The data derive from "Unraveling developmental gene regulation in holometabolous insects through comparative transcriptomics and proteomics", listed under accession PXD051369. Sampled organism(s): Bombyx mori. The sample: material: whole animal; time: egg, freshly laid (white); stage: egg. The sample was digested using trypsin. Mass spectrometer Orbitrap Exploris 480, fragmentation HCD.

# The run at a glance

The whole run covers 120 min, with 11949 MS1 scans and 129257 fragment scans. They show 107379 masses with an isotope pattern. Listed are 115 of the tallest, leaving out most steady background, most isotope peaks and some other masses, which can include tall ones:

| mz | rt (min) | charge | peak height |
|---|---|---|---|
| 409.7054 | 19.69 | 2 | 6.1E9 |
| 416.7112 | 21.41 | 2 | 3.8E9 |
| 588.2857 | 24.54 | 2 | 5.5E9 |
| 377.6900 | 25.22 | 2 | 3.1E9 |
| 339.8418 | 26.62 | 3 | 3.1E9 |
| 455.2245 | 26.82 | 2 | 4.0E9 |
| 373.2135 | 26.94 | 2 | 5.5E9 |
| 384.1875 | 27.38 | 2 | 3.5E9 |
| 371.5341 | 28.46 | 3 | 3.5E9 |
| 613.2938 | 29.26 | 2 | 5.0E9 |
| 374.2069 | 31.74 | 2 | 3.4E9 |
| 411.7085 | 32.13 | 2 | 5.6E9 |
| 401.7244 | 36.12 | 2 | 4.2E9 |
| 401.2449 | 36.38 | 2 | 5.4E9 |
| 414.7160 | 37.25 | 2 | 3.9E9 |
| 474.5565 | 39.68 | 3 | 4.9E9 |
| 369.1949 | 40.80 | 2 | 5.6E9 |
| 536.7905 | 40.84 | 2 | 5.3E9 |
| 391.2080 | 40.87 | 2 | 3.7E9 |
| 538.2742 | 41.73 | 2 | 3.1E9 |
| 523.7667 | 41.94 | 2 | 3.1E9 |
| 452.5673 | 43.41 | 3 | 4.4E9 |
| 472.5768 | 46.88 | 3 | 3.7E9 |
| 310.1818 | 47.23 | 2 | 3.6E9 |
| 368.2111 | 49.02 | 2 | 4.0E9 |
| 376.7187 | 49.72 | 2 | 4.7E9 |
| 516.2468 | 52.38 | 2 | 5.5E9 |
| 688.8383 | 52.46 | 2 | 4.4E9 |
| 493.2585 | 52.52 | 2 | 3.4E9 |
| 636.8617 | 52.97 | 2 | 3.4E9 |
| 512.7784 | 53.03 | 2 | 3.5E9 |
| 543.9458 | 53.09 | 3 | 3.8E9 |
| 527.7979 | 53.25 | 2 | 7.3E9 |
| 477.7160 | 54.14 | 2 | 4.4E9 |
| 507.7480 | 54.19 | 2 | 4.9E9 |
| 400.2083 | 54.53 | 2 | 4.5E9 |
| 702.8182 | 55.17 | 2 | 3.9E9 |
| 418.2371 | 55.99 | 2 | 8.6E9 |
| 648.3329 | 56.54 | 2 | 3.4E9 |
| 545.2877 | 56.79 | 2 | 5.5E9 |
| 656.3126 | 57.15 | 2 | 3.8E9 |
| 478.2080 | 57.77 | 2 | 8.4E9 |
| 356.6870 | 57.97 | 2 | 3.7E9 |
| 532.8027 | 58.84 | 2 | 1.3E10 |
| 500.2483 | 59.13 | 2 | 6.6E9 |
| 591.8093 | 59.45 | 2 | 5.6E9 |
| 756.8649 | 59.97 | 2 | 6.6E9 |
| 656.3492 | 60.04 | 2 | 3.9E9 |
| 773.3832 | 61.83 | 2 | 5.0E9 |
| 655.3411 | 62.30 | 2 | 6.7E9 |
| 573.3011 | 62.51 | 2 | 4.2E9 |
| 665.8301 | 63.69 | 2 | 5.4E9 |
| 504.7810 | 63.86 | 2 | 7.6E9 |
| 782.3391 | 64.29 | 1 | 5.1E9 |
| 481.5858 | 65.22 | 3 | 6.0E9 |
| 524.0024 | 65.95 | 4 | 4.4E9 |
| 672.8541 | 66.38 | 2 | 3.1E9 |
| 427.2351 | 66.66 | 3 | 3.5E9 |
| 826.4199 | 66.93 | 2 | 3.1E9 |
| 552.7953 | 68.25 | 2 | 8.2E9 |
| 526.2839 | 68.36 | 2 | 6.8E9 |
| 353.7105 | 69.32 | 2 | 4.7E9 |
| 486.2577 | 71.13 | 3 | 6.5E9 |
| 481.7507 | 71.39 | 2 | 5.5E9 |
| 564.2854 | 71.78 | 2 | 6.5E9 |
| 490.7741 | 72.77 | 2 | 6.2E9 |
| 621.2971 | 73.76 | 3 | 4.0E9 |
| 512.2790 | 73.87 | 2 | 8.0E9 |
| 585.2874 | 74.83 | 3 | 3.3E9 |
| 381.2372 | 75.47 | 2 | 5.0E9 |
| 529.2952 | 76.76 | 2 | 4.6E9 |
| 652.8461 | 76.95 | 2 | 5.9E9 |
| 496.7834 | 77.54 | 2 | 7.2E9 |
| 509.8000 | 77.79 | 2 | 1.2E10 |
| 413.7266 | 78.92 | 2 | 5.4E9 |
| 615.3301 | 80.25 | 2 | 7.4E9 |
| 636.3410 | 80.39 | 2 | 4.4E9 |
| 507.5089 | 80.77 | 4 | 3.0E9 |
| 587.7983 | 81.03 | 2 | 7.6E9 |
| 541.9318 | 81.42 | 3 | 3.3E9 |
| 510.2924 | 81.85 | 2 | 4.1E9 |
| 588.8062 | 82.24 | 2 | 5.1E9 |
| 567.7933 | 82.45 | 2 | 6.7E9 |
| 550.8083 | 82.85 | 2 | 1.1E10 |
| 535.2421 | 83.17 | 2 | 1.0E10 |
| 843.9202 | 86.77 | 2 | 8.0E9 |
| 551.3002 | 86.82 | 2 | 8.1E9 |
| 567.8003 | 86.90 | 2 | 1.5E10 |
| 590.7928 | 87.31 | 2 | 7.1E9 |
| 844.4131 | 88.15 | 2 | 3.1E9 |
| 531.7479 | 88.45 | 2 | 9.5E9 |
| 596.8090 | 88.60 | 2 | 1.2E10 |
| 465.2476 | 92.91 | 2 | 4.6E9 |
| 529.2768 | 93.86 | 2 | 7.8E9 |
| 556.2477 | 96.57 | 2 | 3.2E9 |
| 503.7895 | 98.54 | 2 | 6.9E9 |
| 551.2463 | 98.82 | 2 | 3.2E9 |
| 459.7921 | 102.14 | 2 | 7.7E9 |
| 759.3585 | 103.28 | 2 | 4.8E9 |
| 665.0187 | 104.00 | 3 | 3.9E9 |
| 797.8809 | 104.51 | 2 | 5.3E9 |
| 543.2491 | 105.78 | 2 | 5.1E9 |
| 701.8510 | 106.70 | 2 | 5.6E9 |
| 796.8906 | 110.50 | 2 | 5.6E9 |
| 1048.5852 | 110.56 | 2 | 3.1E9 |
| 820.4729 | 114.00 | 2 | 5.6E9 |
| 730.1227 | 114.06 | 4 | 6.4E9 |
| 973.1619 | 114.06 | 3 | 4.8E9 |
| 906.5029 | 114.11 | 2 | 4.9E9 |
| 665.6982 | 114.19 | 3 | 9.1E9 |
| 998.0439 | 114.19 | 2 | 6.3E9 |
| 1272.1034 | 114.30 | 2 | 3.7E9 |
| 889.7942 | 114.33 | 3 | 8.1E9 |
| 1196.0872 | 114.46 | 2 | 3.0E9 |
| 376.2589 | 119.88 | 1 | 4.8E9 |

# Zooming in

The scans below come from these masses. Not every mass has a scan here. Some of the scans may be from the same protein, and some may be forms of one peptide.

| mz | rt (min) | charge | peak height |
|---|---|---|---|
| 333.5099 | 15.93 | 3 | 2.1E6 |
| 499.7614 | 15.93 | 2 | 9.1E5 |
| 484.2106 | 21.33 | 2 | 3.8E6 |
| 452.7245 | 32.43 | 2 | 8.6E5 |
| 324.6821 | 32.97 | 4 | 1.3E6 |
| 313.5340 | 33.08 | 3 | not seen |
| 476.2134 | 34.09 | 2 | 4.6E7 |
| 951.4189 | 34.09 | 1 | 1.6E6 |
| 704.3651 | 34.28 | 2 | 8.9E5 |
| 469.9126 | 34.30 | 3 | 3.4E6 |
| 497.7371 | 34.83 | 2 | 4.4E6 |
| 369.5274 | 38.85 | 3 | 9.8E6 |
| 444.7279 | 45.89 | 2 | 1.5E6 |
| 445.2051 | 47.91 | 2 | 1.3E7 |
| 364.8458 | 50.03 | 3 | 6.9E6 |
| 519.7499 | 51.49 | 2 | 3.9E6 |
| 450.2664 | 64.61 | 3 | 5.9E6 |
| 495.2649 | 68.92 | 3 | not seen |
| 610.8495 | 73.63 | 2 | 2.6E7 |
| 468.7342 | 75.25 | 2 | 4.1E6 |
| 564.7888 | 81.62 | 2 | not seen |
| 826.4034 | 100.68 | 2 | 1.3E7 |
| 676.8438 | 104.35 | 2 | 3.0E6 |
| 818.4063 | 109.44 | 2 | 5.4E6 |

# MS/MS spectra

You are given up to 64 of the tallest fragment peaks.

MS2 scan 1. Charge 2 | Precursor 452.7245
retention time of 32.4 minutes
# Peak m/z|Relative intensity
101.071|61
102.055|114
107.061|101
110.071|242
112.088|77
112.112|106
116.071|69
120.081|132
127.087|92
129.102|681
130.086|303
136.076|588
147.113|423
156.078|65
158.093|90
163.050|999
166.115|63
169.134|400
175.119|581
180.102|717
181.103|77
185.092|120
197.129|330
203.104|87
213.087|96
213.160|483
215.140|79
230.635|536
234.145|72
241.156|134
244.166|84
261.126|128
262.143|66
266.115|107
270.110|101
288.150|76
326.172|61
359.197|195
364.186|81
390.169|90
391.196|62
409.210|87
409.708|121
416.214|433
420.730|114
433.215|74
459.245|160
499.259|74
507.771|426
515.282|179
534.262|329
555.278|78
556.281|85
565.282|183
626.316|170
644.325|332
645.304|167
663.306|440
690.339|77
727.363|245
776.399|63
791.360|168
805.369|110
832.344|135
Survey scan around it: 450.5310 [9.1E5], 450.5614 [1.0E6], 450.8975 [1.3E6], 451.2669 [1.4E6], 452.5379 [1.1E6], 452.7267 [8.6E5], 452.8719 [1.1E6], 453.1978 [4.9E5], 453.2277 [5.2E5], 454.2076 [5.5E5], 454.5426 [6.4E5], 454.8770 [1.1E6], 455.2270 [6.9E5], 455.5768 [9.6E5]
Annotation: {"immonium E": 102.055, "y1-H2O": 129.102, "y1-NH3": 130.086, "y1": 147.113, "b2-CH4SO": 197.129, "b2": 261.126, "y2": 262.143, "b3-CH4SO": 326.172, "b3": 390.169, "y4": 416.214, "y5": 515.282, "y6-H2O": 626.316, "y6": 644.325, "y7-CH4SO": 727.363, "y7": 791.360}
Interpretation: LM(ox)EVGPDK (99%)
Source protein: Phosphatidic acid phosphatase type 2/haloperoxidase domain-containing protein (A0A8R2M9F3)

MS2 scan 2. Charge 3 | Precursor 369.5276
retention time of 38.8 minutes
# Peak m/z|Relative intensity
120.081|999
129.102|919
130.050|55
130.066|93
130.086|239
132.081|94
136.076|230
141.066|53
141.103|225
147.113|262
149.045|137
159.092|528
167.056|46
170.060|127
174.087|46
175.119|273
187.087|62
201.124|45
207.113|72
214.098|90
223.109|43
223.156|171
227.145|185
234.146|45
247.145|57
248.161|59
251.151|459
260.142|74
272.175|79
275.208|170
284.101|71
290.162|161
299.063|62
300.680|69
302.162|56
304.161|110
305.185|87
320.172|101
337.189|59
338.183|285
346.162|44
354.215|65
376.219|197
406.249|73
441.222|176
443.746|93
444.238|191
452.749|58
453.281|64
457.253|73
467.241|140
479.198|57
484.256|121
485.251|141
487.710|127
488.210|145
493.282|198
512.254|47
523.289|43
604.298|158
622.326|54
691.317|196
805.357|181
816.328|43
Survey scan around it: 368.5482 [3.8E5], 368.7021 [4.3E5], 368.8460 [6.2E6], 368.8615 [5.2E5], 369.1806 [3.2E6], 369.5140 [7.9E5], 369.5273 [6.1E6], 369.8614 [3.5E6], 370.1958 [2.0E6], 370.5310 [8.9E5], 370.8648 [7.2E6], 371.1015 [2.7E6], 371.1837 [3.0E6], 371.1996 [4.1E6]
Annotation: {"immonium F": 120.081, "y1-H2O": 129.102, "y1-NH3": 130.086, "y1": 147.113, "a2": 223.156, "y4^2": 247.145, "b2": 251.151, "y2": 275.208, "b3-H2O": 320.172, "b3": 338.183, "y3": 406.249, "a4": 457.253, "b4-H2O": 467.241, "b4": 485.251, "y4": 493.282, "y5": 622.326}
Interpretation: HLSFESMKK (99%)
Source protein: Estrogen sulfotransferase (733034, Q1HPJ5)

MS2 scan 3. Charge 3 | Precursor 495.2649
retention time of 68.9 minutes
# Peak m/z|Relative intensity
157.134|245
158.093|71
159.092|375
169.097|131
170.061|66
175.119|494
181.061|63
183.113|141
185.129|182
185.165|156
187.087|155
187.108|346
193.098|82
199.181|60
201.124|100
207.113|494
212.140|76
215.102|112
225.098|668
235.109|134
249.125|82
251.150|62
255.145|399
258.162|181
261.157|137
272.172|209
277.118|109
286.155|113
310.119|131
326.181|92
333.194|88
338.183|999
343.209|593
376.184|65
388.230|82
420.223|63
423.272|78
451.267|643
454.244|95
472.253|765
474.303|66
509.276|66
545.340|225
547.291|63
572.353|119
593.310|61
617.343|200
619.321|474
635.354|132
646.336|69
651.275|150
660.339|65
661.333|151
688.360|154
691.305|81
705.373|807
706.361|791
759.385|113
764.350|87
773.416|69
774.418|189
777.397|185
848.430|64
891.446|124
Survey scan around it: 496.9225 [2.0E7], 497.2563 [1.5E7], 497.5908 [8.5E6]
Annotation: {"y1-NH3": 158.093, "AP internal": 169.097, "y1": 175.119, "SF-CO internal": 207.113, "b2": 225.098, "SF internal": 235.109, "FE-CO internal": 249.125, "HI internal": 251.150, "y2-NH3": 255.145, "y2": 272.172, "FE internal": 277.118, "y3-NH3": 326.181, "b3": 338.183, "y3": 343.209, "a4": 423.272, "b4": 451.267, "y4-H2O": 454.244, "y4": 472.253, "b6-H2O": 617.343, "y5": 619.321, "b6": 635.354, "y7-H2O": 759.385, "y7": 777.397, "y8": 848.430}
Interpretation: SHIIPSAASFEAPR selected as M+1 (99%)
Source protein: L-type lectin-like domain-containing protein (101742130, A0A8R2AV13)

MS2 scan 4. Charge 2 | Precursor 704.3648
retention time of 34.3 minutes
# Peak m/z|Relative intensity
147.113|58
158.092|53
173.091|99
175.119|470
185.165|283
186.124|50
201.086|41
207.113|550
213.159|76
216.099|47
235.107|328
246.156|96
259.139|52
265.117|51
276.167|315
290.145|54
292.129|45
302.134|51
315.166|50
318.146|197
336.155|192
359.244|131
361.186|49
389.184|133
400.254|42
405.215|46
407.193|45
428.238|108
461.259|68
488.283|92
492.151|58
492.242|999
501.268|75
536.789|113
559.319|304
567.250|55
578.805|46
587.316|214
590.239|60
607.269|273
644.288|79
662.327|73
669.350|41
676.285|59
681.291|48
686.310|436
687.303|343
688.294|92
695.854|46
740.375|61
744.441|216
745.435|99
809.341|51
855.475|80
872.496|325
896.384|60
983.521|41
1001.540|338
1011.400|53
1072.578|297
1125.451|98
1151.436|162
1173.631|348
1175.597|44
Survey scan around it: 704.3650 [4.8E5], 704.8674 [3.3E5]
Annotation: {"y1-NH3": 158.092, "TA internal": 173.091, "y1": 175.119, "AE internal": 201.086, "a2": 207.113, "b2": 235.107, "y2": 246.156, "YT internal": 265.117, "TAE internal": 302.134, "b3-H2O": 318.146, "b3": 336.155, "y3": 359.244, "b4-H2O": 389.184, "b4": 407.193, "y7-NH3^2": 428.238, "y4": 488.283, "y8^2": 501.268, "y9^2": 536.789, "y5": 559.319, "y10-NH3^2": 578.805, "y10^2": 587.316, "prec-NH3^2": 695.854, "y6": 744.441, "y7-NH3": 855.475, "y7": 872.496, "y8-H2O": 983.521, "y8": 1001.540, "y9": 1072.578, "y10": 1173.631}
Interpretation: AYTAEQK(cam)AELAR (90%)
Source protein: Estrogen sulfotransferase (733034, Q1HPJ5)

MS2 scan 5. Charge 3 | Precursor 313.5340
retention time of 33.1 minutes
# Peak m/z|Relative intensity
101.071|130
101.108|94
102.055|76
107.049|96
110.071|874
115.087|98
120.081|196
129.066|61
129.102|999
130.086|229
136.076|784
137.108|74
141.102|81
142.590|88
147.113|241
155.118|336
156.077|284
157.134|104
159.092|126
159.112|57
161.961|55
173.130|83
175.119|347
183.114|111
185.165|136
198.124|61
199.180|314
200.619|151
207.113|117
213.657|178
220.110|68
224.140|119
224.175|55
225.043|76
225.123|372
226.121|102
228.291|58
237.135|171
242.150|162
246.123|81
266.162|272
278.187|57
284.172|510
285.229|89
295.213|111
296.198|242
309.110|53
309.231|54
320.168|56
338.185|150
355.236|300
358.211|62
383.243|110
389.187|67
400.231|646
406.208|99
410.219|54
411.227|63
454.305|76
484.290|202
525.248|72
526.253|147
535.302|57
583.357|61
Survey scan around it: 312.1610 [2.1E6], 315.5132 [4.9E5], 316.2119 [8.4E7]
Annotation: no ion series assigned
Interpretation: no confident match

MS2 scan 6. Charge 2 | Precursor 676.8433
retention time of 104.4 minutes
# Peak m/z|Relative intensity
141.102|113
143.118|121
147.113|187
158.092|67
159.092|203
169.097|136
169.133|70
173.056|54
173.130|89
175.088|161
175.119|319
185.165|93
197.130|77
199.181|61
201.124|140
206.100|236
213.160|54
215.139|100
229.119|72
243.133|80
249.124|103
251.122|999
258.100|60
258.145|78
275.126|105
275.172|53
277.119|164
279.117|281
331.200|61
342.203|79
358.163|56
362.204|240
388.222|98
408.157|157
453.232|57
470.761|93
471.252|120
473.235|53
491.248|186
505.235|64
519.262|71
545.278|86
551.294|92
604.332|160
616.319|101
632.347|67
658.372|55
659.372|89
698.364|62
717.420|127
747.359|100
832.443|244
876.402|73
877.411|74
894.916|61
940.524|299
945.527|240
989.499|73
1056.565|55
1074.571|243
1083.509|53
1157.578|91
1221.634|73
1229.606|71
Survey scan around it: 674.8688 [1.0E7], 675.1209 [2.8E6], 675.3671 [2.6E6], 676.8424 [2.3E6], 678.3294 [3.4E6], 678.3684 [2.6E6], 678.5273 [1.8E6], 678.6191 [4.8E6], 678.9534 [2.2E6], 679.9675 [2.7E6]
Annotation: {"y1": 147.113, "EL-CO internal": 215.139, "LD internal": 229.119, "EL internal": 243.133, "FE-CO internal": 249.124, "a2": 251.122, "y2-NH3": 258.145, "y2": 275.172, "FE internal": 277.119, "b2": 279.117, "LDL internal": 342.203, "ELD internal": 358.163, "y3": 362.204, "b3": 408.157, "y4-H2O": 473.235, "y4": 491.248, "y5": 604.332, "y6": 717.420, "y7": 832.443, "y8": 945.527, "y9-H2O": 1056.565, "y9": 1074.571, "y10": 1221.634}
Interpretation: MFELDLLESQK (99%)
Source protein: L-type lectin-like domain-containing protein (101742130, A0A8R2AV13)
Probably mixed in: ISNVQTIIPALEMANQQR [z=3] - y1 175.119, b2 201.124, y4 545.278, y5 616.319, y6 747.359, y7 876.402, y10 1157.578

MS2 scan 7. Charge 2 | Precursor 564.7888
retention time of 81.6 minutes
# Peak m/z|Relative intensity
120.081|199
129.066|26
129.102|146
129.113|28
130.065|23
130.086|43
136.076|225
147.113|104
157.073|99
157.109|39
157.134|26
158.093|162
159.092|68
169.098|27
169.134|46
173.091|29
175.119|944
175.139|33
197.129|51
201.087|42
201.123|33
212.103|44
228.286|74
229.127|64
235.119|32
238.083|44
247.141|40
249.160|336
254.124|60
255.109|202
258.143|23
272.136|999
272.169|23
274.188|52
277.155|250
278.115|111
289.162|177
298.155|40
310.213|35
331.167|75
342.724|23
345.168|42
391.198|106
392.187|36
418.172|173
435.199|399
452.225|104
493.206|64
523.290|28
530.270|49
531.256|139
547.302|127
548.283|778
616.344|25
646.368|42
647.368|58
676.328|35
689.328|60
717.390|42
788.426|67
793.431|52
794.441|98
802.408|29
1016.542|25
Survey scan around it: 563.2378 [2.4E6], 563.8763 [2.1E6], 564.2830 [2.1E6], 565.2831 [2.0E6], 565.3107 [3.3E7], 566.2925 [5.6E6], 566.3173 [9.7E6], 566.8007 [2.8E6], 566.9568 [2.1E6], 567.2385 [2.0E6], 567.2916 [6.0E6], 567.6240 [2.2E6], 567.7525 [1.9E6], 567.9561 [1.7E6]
Annotation: no ion series assigned
Interpretation: unassigned

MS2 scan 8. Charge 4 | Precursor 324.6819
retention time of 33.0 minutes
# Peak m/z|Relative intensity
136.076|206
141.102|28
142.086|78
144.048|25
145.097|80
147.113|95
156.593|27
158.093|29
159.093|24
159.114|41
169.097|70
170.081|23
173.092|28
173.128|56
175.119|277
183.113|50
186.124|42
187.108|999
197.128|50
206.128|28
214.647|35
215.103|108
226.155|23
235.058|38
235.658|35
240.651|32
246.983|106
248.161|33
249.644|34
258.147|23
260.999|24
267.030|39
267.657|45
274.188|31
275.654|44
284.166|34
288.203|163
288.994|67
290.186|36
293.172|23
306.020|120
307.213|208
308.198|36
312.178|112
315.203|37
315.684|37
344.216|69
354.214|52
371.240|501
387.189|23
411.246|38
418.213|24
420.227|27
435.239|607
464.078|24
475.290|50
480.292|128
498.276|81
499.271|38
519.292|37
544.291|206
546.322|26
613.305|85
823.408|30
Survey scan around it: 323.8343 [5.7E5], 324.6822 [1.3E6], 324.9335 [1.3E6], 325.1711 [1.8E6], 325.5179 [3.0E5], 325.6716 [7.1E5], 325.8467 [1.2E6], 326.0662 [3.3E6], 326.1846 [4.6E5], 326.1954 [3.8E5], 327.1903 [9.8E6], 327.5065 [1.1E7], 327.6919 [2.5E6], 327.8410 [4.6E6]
Annotation: no ion series assigned
Interpretation: none found

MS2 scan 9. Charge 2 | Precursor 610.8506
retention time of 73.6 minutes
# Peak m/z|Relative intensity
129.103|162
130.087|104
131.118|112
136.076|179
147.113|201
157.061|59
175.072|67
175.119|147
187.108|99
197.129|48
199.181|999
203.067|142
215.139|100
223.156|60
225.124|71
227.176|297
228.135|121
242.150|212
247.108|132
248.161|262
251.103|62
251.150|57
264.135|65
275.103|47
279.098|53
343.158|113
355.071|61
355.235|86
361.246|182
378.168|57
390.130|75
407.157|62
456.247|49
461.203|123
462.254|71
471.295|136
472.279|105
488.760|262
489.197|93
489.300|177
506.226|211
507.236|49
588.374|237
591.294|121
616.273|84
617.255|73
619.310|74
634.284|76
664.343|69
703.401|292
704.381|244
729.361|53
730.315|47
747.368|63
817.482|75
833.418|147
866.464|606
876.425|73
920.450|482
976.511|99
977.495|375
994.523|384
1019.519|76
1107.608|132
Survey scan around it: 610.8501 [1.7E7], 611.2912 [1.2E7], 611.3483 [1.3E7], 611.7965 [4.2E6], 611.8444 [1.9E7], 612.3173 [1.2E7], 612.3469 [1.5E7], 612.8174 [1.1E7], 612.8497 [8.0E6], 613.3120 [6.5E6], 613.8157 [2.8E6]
Annotation: {"y1-H2O": 129.103, "y1-NH3": 130.087, "immonium Y": 136.076, "y1": 147.113, "IT-H2O internal": 197.129, "a2": 199.181, "IT internal": 215.139, "b2": 227.176, "VQ internal": 228.135, "LQ internal": 242.150, "y2": 248.161, "YD-CO internal": 251.103, "YD internal": 279.098, "b3": 355.235, "y3": 361.246, "YDV internal": 378.168, "QYD internal": 407.157, "DVQI internal": 456.247, "y4-H2O": 471.295, "y4-NH3": 472.279, "y8-H2O^2": 488.760, "y4": 489.300, "QYDV internal": 506.226, "y5": 588.374, "y6": 703.401, "y7": 866.464, "y8-H2O": 976.511, "y8-NH3": 977.495, "y8": 994.523, "y9": 1107.608}
Interpretation: ILQYDVQITK (99%)
Source protein: Phosphatidic acid phosphatase type 2/haloperoxidase domain-containing protein (A0A8R2M9F3)
Probably mixed in: SDVSELETWR [z=2] - y1 175.119, b2 203.067, y4 591.294, y6 833.418, y7 920.450, y8 1019.519

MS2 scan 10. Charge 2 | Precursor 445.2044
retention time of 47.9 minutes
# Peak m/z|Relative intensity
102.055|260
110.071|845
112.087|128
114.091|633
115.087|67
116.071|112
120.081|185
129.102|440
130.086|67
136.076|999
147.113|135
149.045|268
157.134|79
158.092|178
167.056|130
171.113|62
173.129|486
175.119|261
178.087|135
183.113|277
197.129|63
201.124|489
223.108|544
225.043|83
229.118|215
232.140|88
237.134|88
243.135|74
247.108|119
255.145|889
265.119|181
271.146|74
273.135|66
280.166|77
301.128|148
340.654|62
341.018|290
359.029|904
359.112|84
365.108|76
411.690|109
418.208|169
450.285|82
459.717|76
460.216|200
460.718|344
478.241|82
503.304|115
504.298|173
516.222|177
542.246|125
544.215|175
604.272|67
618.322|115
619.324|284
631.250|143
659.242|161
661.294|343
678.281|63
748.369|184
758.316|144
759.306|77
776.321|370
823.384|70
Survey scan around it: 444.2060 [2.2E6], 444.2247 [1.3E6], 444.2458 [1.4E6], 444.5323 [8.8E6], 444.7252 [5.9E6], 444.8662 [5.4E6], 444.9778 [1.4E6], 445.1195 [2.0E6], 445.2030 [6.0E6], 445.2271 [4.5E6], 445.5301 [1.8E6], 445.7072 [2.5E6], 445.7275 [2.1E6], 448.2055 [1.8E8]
Annotation: {"immonium E": 102.055, "immonium H": 110.071, "immonium Y": 136.076, "a2": 201.124, "b2": 229.118, "y2-H2O": 237.134, "y2": 255.145, "y3": 418.208, "y5": 604.272, "y6": 661.294, "y7-H2O": 758.316, "y7": 776.321}
Interpretation: LDGGEYHV (99%)
Source protein: Phosphatidic acid phosphatase type 2/haloperoxidase domain-containing protein (A0A8R2M9F3)

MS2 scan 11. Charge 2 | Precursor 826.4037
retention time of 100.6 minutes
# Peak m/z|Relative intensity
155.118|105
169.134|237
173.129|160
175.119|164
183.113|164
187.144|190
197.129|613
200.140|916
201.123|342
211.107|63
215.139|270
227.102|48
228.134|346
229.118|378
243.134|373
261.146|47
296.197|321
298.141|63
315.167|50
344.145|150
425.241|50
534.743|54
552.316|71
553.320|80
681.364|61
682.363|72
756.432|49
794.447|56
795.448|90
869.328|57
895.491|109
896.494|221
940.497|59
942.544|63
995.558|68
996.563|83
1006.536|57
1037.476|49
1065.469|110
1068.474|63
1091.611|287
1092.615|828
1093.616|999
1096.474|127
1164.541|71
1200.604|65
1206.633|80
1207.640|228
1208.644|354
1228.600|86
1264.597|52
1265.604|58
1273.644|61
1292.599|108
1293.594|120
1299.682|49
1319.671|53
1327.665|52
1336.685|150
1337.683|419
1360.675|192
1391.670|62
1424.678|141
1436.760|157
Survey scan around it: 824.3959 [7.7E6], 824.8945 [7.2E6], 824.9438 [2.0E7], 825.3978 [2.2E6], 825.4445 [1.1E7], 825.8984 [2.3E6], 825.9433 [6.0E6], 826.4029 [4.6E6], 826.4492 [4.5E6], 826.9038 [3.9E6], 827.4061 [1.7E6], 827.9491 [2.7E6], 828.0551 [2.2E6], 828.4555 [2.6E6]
Annotation: {"a2": 200.140, "b2-NH3": 211.107, "b2": 228.134, "y2-H2O": 243.134, "y2": 261.146, "PVV internal": 296.197, "b3-NH3": 298.141, "b3": 315.167, "PVVE internal": 425.241, "y8-CH4SO": 942.544, "y8": 1006.536, "a9": 1068.474, "b9": 1096.474, "b11-CH4SO": 1228.600, "a11": 1264.597, "a11+i": 1265.604, "y11-CH4SO": 1273.644, "b11": 1292.599, "b11+i": 1293.594, "b12-CH4SO": 1327.665, "y12-CH4SO": 1360.675, "b12": 1391.670, "y12": 1424.678}
Interpretation: NLSDTDM(ox)RFPVVEI (50%) / NLSDTDMRYPVVEI (40%)
Source protein: Estrogen sulfotransferase (733034, Q1HPJ5), if the peptide is right
Probably mixed in: LTVEDPVTLEYITR [z=2] - y1 175.119, b2 215.139, y4 552.316, y6 794.447, y7 895.491, y9 1091.611, y10 1206.633

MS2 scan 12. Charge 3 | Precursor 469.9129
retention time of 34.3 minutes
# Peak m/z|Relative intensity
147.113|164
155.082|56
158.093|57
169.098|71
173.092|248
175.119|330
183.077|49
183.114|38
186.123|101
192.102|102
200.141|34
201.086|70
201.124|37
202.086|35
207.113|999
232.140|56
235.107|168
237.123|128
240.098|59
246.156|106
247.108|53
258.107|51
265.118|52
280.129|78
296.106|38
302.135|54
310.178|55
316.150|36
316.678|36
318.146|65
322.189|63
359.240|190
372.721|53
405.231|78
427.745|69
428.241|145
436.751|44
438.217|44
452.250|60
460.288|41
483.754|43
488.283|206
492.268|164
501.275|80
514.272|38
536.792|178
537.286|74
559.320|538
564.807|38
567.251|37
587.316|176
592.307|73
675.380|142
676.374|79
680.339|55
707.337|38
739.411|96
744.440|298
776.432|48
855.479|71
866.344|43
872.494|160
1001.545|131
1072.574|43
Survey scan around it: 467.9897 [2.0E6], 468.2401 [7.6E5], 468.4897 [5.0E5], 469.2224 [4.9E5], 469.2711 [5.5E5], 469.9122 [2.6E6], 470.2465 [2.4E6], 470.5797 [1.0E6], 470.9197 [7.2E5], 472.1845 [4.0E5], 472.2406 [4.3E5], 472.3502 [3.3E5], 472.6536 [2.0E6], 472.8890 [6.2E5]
The same neutral mass as scan 4, in a different charge state and at about the same time. Recurring here: that scan's y5, y6, y7, y8, y8^2, y9, y9^2 and y10^2.
Annotation: {"TA-H2O internal": 155.082, "y1-NH3": 158.093, "TA internal": 173.092, "y1": 175.119, "AE-H2O internal": 183.077, "AE internal": 201.086, "a2": 207.113, "b2": 235.107, "YT-CO internal": 237.123, "EQ-H2O internal": 240.098, "y2": 246.156, "YT-H2O internal": 247.108, "EQ internal": 258.107, "YT internal": 265.118, "TAE internal": 302.135, "b3-H2O": 318.146, "y3": 359.240, "y6^2": 372.721, "y7-H2O^2": 427.745, "y7-NH3^2": 428.241, "y7^2": 436.751, "y4": 488.283, "y8-H2O^2": 492.268, "y8^2": 501.275, "y9^2": 536.792, "y5": 559.320, "y10^2": 587.316, "y6": 744.440, "y7": 872.494, "y8": 1001.545, "y9": 1072.574}
Interpretation: AYTAEQK(cam)AELAR (90%)
Source protein: Estrogen sulfotransferase (733034, Q1HPJ5)

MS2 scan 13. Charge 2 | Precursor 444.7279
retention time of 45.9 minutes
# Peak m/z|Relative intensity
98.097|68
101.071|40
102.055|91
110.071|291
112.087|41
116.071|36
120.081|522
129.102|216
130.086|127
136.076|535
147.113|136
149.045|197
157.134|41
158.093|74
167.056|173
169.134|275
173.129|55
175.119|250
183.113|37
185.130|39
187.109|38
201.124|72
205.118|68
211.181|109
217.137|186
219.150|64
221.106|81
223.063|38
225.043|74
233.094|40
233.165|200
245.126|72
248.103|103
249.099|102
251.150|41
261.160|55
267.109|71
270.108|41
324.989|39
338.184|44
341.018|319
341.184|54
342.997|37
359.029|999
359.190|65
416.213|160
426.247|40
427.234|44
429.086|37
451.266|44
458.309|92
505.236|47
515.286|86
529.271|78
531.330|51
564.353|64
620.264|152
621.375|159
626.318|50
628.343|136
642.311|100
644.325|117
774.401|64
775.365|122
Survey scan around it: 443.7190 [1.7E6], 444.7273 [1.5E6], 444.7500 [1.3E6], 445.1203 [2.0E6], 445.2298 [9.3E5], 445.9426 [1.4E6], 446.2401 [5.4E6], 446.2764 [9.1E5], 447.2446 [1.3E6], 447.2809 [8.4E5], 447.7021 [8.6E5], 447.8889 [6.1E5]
Compared with scan 1, the neutral mass is about 15.99 Da lighter. The peaks in common include scan 1's y1, y4, y5 and y6. Shifted by that mass: that scan's y7 to 775.365.
Annotation: {"immonium E": 102.055, "y1-H2O": 129.102, "y1-NH3": 130.086, "y1": 147.113, "a2": 217.137, "y3-H2O": 341.184, "y3": 359.190, "y4": 416.213, "y5": 515.286, "y6-H2O": 626.318, "y6": 644.325, "y7": 775.365}
Interpretation: LMEVGPDK (90%)
Source protein: Phosphatidic acid phosphatase type 2/haloperoxidase domain-containing protein (A0A8R2M9F3)

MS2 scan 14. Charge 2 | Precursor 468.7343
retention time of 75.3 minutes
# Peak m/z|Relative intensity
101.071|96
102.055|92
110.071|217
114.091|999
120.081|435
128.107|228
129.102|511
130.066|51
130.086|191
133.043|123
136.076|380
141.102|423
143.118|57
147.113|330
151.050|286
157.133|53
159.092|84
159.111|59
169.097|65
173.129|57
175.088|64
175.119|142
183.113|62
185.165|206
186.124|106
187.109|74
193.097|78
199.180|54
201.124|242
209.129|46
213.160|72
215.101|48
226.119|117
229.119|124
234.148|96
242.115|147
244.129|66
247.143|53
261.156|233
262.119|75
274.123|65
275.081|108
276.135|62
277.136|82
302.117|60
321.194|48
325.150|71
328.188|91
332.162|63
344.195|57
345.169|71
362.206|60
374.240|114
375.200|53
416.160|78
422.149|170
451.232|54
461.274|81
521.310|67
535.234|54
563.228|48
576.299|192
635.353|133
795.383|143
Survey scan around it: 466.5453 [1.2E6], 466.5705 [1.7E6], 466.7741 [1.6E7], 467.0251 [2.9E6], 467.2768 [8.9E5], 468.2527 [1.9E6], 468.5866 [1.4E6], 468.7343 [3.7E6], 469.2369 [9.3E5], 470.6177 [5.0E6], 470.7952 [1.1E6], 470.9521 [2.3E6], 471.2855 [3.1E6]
Annotation: {"a1": 114.091, "immonium F": 120.081, "y1-H2O": 129.102, "y1-NH3": 130.086, "immonium C(cam)": 133.043, "y1": 147.113, "y2-NH3": 244.129, "y2": 261.156, "a2": 274.123, "b2": 302.117, "y3": 374.240, "NFL internal": 375.200, "b3": 416.160, "C(cam)NF internal": 422.149, "y4": 521.310, "a4": 535.234, "b4": 563.228, "y5": 635.353, "y6": 795.383}
Interpretation: (ac)-VC(cam)NFLNK (90%)
Source protein: Estrogen sulfotransferase (733034, Q1HPJ5)

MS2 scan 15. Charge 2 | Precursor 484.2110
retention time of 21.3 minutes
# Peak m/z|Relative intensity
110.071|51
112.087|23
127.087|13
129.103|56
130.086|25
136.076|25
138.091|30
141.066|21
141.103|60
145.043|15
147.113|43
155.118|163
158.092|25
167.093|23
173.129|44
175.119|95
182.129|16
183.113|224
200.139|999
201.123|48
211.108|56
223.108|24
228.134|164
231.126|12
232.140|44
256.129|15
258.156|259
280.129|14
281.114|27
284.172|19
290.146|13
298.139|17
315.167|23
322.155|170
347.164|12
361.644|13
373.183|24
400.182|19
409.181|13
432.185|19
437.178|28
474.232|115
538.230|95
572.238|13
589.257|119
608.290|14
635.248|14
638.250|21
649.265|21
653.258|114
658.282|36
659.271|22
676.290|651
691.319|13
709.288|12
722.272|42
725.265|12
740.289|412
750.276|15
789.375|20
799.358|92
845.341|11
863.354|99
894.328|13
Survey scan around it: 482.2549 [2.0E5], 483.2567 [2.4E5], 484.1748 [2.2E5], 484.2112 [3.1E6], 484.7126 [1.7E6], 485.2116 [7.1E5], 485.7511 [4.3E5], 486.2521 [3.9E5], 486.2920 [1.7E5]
Annotation: {"immonium R-NH3": 112.087, "y1-NH3": 158.092, "LS-CO internal": 173.129, "y1": 175.119, "LS-H2O internal": 183.113, "a2": 200.139, "LS internal": 201.123, "b2-NH3": 211.108, "b2": 228.134, "y2-CH4SO": 258.156, "b3-NH3": 298.139, "b3": 315.167, "y2": 322.155, "y6-H2O^2": 361.644, "y3-CH4SO": 373.183, "y3": 437.178, "y4-CH4SO": 474.232, "y4": 538.230, "y5-CH4SO": 589.257, "y5-H2O": 635.248, "y5": 653.258, "y6-CH4SO": 676.290, "y6-H2O": 722.272, "y6": 740.289, "y7-CH4SO": 789.375}
Interpretation: NLSDTDM(ox)R (99%)
Source protein: Estrogen sulfotransferase (733034, Q1HPJ5)

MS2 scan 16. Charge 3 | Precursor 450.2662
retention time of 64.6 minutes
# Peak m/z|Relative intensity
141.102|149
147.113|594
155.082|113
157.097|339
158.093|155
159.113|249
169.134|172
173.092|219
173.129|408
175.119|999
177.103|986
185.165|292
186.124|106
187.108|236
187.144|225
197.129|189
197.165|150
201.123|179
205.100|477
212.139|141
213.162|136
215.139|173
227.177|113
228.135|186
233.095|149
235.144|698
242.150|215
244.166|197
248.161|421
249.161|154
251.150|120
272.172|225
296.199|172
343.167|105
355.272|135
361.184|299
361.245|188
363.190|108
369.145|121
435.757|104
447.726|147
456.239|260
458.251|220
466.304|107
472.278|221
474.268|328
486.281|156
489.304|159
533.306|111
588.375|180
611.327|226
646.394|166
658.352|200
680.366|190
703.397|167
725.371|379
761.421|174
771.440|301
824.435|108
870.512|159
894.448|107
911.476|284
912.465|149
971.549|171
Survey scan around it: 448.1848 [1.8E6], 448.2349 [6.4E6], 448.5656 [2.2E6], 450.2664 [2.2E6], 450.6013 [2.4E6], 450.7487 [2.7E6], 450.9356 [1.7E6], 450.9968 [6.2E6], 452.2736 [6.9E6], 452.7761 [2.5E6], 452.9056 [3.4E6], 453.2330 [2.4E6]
Against scan 9, the neutral mass is about 128.09 Da heavier. Recurring here: scan 9's y1, y2, y3, y4, y5 and y6. Moved by the same mass: scan 9's b2 to 355.272 (b3 here).
Annotation: {"y1": 147.113, "b3-H2O^2": 169.134, "y2": 248.161, "b3": 355.272, "y3": 361.245, "b4-NH3": 466.304, "y4-NH3": 472.278, "y4": 489.304, "y5": 588.375, "b5": 646.394, "y6": 703.397, "b6": 761.421}
Interpretation: KILQYDVQITK (99%)
Source protein: Phosphatidic acid phosphatase type 2/haloperoxidase domain-containing protein (A0A8R2M9F3)
Probably mixed in: GFTMSVNHLADR [z=3] - y1 175.119, b2 205.100, y3 361.184, y4 474.268, y5 611.327, y6 725.371, y7 824.435, y8 911.476

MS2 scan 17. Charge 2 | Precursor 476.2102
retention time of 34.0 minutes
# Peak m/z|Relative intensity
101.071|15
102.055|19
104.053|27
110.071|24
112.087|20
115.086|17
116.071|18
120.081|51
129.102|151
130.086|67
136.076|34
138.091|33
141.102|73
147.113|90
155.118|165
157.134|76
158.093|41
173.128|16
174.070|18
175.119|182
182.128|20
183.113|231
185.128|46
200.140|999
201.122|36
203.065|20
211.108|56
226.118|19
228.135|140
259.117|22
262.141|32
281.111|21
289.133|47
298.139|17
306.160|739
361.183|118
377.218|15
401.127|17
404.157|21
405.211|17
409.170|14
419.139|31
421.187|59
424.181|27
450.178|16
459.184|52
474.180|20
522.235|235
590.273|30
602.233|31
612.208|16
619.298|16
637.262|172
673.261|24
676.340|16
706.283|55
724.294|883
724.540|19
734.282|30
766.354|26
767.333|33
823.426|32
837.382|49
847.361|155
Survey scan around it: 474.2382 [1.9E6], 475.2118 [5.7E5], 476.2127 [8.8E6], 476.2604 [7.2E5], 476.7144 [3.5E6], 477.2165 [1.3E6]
Relative to scan 15, this peptide measures about 16.00 Da lighter. The peaks in common include scan 15's b2 and y1. Shifted by that mass: scan 15's y2 to 306.160, y3 to 421.187, y4 to 522.235, y5 to 637.262, y6 to 724.294.
Annotation: {"immonium M": 104.053, "immonium R-NH3": 112.087, "y1-NH3": 158.093, "LS-CO internal": 173.128, "y1": 175.119, "LS-H2O internal": 183.113, "a2": 200.140, "LS internal": 201.122, "SD internal": 203.065, "b2-NH3": 211.108, "b2": 228.135, "y2-NH3": 289.133, "b3-NH3": 298.139, "y2": 306.160, "y3-NH3": 404.157, "SDTD internal": 419.139, "y3": 421.187, "y4": 522.235, "y5": 637.262, "y6-H2O": 706.283, "y6": 724.294, "y7": 837.382}
Interpretation: NLSDTDMR (90%)
Source protein: Estrogen sulfotransferase (733034, Q1HPJ5)

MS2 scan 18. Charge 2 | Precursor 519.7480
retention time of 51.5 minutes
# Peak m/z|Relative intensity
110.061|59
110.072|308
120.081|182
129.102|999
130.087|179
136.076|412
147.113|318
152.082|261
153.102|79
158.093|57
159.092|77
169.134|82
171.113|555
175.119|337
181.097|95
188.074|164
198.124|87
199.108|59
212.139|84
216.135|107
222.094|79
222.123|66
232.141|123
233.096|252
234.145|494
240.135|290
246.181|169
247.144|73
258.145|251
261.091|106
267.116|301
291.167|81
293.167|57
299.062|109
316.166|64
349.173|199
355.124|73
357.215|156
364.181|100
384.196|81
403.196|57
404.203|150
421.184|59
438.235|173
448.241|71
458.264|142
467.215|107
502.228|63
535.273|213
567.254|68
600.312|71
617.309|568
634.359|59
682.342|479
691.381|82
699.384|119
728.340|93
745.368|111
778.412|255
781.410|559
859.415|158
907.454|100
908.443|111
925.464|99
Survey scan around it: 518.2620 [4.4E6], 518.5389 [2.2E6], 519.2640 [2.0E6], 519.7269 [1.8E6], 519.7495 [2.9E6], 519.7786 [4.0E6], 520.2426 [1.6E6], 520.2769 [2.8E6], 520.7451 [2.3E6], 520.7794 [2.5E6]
Annotation: {"immonium F": 120.081, "y1-H2O": 129.102, "y1-NH3": 130.087, "y1": 147.113, "y2-H2O": 216.135, "a2": 233.096, "y2": 234.145, "b2": 261.091, "y3": 291.167, "y4": 438.235, "y6": 634.359, "y7": 691.381, "y8": 778.412, "y9": 907.454}
Interpretation: MESGPVFGSK (99%)
Source protein: L-type lectin-like domain-containing protein (101742130, A0A8R2AV13)

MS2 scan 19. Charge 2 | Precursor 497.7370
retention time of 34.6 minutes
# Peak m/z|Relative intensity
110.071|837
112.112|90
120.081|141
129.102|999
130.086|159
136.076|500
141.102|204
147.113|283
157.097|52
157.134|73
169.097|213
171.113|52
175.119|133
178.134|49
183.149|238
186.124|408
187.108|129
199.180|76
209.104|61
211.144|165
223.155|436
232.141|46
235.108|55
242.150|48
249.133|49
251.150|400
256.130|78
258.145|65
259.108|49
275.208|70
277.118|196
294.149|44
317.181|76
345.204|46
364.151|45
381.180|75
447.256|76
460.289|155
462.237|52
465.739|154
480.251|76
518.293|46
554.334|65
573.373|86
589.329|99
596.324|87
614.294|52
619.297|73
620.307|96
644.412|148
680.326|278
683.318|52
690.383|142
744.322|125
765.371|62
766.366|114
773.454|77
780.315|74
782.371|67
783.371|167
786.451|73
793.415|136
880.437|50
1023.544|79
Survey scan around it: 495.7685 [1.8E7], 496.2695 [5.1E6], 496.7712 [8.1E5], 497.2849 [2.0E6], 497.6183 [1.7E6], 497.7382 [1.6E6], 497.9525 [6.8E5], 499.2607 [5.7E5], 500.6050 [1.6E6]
Relative to scan 2, the neutral mass is about 112.10 Da lighter. The peaks in common include that scan's b2 and y1. Moved by the same mass: that scan's y3 to 294.149 (y2 here), y4 to 381.180 (y3 here).
Annotation: {"immonium H": 110.071, "immonium F": 120.081, "y1-H2O": 129.102, "y1-NH3": 130.086, "y1": 147.113, "a2": 223.155, "b2": 251.150, "y2-NH3": 277.118, "y2": 294.149, "y3-CH4SO": 317.181, "y3-NH3": 364.151, "y3": 381.180, "prec-CH4SO^2": 465.739, "b5": 614.294, "y6-CH4SO": 680.326, "b6-H2O": 683.318, "y6": 744.322, "y7-CH4SO": 793.415}
Interpretation: HLSFESM(ox)K (99%)
Source protein: Estrogen sulfotransferase (733034, Q1HPJ5)

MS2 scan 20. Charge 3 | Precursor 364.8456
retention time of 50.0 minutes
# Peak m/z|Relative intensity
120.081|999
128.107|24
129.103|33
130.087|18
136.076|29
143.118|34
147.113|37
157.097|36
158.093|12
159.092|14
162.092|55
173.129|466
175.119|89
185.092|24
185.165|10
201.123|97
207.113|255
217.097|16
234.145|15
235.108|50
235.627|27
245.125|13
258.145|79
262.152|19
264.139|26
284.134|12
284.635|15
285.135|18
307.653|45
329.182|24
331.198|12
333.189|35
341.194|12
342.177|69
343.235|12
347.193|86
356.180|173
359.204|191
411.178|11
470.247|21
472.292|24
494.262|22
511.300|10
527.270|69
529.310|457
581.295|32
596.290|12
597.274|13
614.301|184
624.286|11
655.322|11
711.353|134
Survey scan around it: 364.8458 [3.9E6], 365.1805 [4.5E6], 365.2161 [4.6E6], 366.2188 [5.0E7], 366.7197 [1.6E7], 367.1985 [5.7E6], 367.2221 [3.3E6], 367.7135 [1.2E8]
Annotation: {"immonium F": 120.081, "PS-CO internal": 157.097, "y1-NH3": 158.093, "y1": 175.119, "PS internal": 185.092, "a2": 207.113, "b2-H2O": 217.097, "b2": 235.108, "y4^2": 235.627, "y2-NH3": 245.125, "y2": 262.152, "y5^2": 264.139, "y6^2": 307.653, "y3": 333.189, "y7^2": 356.180, "y4": 470.247, "y5": 527.270, "y6-H2O": 596.290, "y6-NH3": 597.274, "y6": 614.301, "y7": 711.353}
Interpretation: FSFPSGHASR (99%)
Source protein: Phosphatidic acid phosphatase type 2/haloperoxidase domain-containing protein (A0A8R2M9F3)

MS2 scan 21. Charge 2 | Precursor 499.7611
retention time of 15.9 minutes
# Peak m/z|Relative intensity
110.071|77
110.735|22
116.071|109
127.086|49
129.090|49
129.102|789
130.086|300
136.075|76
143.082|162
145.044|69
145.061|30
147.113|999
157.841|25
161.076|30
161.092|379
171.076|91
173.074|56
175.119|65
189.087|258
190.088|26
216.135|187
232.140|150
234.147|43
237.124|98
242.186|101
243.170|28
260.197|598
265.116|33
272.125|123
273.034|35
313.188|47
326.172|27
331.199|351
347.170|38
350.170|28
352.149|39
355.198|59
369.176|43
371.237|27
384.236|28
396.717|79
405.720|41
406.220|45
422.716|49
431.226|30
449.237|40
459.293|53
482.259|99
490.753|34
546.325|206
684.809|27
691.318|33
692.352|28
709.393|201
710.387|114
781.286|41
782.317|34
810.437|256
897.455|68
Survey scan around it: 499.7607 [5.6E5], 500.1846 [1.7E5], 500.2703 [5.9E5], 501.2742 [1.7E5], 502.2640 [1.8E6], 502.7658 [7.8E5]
Annotation: {"y1-H2O": 129.102, "y1-NH3": 130.086, "immonium Y": 136.075, "y1": 147.113, "a2": 161.092, "b2-H2O": 171.076, "b2": 189.087, "y2-H2O": 216.135, "y2": 234.147, "TY-CO internal": 237.124, "TY internal": 265.116, "b3-H2O": 272.125, "y3-H2O": 313.188, "y3": 331.199, "STY internal": 352.149, "y6^2": 355.198, "y7-H2O^2": 396.717, "y7^2": 405.720, "y8^2": 449.237, "y4": 459.293, "prec-H2O^2": 490.753, "y5": 546.325, "y6": 709.393, "y7": 810.437}
Interpretation: TSTYSKPSK (99%)
Source protein: Estrogen sulfotransferase (733034, Q1HPJ5)

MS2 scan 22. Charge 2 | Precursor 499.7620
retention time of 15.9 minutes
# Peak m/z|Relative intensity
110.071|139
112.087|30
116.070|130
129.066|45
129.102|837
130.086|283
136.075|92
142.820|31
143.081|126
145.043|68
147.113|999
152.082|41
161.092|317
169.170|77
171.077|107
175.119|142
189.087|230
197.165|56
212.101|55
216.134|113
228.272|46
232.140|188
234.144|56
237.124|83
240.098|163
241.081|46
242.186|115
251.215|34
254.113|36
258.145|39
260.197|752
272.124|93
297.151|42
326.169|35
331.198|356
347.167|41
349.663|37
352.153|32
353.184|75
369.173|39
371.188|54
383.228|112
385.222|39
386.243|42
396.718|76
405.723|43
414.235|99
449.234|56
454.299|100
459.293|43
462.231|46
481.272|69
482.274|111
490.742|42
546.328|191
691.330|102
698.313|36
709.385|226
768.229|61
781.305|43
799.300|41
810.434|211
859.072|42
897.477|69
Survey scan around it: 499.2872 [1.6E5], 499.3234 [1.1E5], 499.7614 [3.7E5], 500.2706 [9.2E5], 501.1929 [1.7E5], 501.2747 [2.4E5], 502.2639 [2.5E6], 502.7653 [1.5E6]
Same precursor as scan 21 and at about the same time. The peaks in common include scan 21's y2, y3, y4, y5, y6, y7, y7^2 and y8^2.
Annotation: {"y1-H2O": 129.102, "y1-NH3": 130.086, "immonium Y": 136.075, "y1": 147.113, "a2": 161.092, "b2-H2O": 171.077, "b2": 189.087, "y2-H2O": 216.134, "y2": 234.144, "b3-H2O": 272.124, "y3": 331.198, "STY internal": 352.153, "y7-H2O^2": 396.718, "y7^2": 405.723, "y8^2": 449.234, "y4": 459.293, "y5": 546.328, "y6": 709.385, "y7": 810.434, "y8": 897.477}
Interpretation: TSTYSKPSK (99%)
Source protein: Estrogen sulfotransferase (733034, Q1HPJ5)

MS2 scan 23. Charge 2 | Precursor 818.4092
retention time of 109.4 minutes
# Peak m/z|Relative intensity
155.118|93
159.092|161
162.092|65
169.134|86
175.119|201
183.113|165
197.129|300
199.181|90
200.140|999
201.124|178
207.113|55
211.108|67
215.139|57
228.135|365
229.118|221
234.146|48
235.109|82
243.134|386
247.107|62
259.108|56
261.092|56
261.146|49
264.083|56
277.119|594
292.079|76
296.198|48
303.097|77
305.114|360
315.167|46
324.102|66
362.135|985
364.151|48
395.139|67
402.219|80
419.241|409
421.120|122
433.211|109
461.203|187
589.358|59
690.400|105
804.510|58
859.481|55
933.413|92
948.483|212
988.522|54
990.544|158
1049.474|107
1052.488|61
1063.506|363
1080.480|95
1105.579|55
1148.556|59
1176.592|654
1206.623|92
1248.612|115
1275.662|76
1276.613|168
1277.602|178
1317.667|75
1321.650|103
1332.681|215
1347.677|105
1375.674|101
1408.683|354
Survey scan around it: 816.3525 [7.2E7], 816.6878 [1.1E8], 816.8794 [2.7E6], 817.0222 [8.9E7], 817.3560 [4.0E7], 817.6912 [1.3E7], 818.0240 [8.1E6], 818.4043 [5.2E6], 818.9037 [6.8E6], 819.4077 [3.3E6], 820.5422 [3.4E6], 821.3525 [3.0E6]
Against scan 17, the neutral mass is about 684.40 Da heavier. Shared peaks include scan 17's b2. Shifted by that mass: that scan's y2 to 990.544 (y8 here), y3 to 1105.579 (y9 here), y4 to 1206.623 (y10 here), y5 to 1321.650 (y11 here), y6 to 1408.683 (y12 here).
Annotation: {"a2": 200.140, "b2-NH3": 211.108, "b2": 228.135, "y2-H2O": 243.134, "y2": 261.146, "PVV internal": 296.198, "b3": 315.167, "b8": 933.413, "y8": 990.544, "a9": 1052.488, "b9": 1080.480, "y9": 1105.579, "y10": 1206.623, "a11": 1248.612, "b11": 1276.613, "y11": 1321.650, "a12": 1347.677, "b12": 1375.674, "y12": 1408.683}
Interpretation: NLSDTDMRFPVVEI (99%)
Source protein: Estrogen sulfotransferase (733034, Q1HPJ5)

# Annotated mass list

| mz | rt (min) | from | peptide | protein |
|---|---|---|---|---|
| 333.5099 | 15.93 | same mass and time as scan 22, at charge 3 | TSTYSKPSK | Estrogen sulfotransferase (Q1HPJ5) |
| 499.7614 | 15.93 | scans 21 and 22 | TSTYSKPSK | Estrogen sulfotransferase (Q1HPJ5) |
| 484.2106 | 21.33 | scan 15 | NLSDTDM(ox)R | Estrogen sulfotransferase (Q1HPJ5) |
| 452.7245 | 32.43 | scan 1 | LM(ox)EVGPDK | Phosphatidic acid phosphatase type 2/haloperoxidase domain-containing protein (A0A8R2M9F3) |
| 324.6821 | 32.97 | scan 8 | no label | - |
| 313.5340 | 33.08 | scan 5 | no label | - |
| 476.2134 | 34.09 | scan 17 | NLSDTDMR | Estrogen sulfotransferase (Q1HPJ5) |
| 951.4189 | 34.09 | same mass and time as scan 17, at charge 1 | NLSDTDMR | Estrogen sulfotransferase (Q1HPJ5) |
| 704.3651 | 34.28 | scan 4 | AYTAEQK(cam)AELAR | Estrogen sulfotransferase (Q1HPJ5) |
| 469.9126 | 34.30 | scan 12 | AYTAEQK(cam)AELAR | Estrogen sulfotransferase (Q1HPJ5) |
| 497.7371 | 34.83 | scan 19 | HLSFESM(ox)K | Estrogen sulfotransferase (Q1HPJ5) |
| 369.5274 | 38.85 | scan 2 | HLSFESMKK | Estrogen sulfotransferase (Q1HPJ5) |
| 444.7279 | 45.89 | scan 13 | LMEVGPDK | Phosphatidic acid phosphatase type 2/haloperoxidase domain-containing protein (A0A8R2M9F3) |
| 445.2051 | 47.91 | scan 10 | LDGGEYHV | Phosphatidic acid phosphatase type 2/haloperoxidase domain-containing protein (A0A8R2M9F3) |
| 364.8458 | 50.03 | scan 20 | FSFPSGHASR | Phosphatidic acid phosphatase type 2/haloperoxidase domain-containing protein (A0A8R2M9F3) |
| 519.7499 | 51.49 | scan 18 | MESGPVFGSK | L-type lectin-like domain-containing protein (A0A8R2AV13) |
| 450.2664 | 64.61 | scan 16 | KILQYDVQITK | Phosphatidic acid phosphatase type 2/haloperoxidase domain-containing protein (A0A8R2M9F3) |
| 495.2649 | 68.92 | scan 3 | SHIIPSAASFEAPR selected as M+1 | L-type lectin-like domain-containing protein (A0A8R2AV13) |
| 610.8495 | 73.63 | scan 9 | ILQYDVQITK | Phosphatidic acid phosphatase type 2/haloperoxidase domain-containing protein (A0A8R2M9F3) |
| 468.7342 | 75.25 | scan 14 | (ac)-VC(cam)NFLNK | Estrogen sulfotransferase (Q1HPJ5) |
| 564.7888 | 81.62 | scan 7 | no label | - |
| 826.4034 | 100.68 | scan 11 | NLSDTDM(ox)RFPVVEI (only a guess) | Estrogen sulfotransferase (Q1HPJ5), if the peptide is right |
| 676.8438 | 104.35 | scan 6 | MFELDLLESQK | L-type lectin-like domain-containing protein (A0A8R2AV13) |
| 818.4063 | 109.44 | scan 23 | NLSDTDMRFPVVEI | Estrogen sulfotransferase (Q1HPJ5) |

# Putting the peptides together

- Scans 1, 9, 10, 13, 16 and 20: 5 peptides of Phosphatidic acid phosphatase type 2/haloperoxidase domain-containing protein (A0A8R2M9F3). These scans cover residues 19-29, 112-129 and 209-216 of its 216 residues.
- Scans 2, 4, 12, 14, 15, 17, 19, 21, 22 and 23: 7 peptides of Estrogen sulfotransferase (733034, Q1HPJ5). These scans cover residues 244-280 and 313-326 of its 326 residues. Scan 11 may belong here too.
- Scans 3, 6 and 18: 3 peptides of L-type lectin-like domain-containing protein (101742130, A0A8R2AV13). These scans cover residues 124-133, 256-266 and 272-285 of its 334 residues.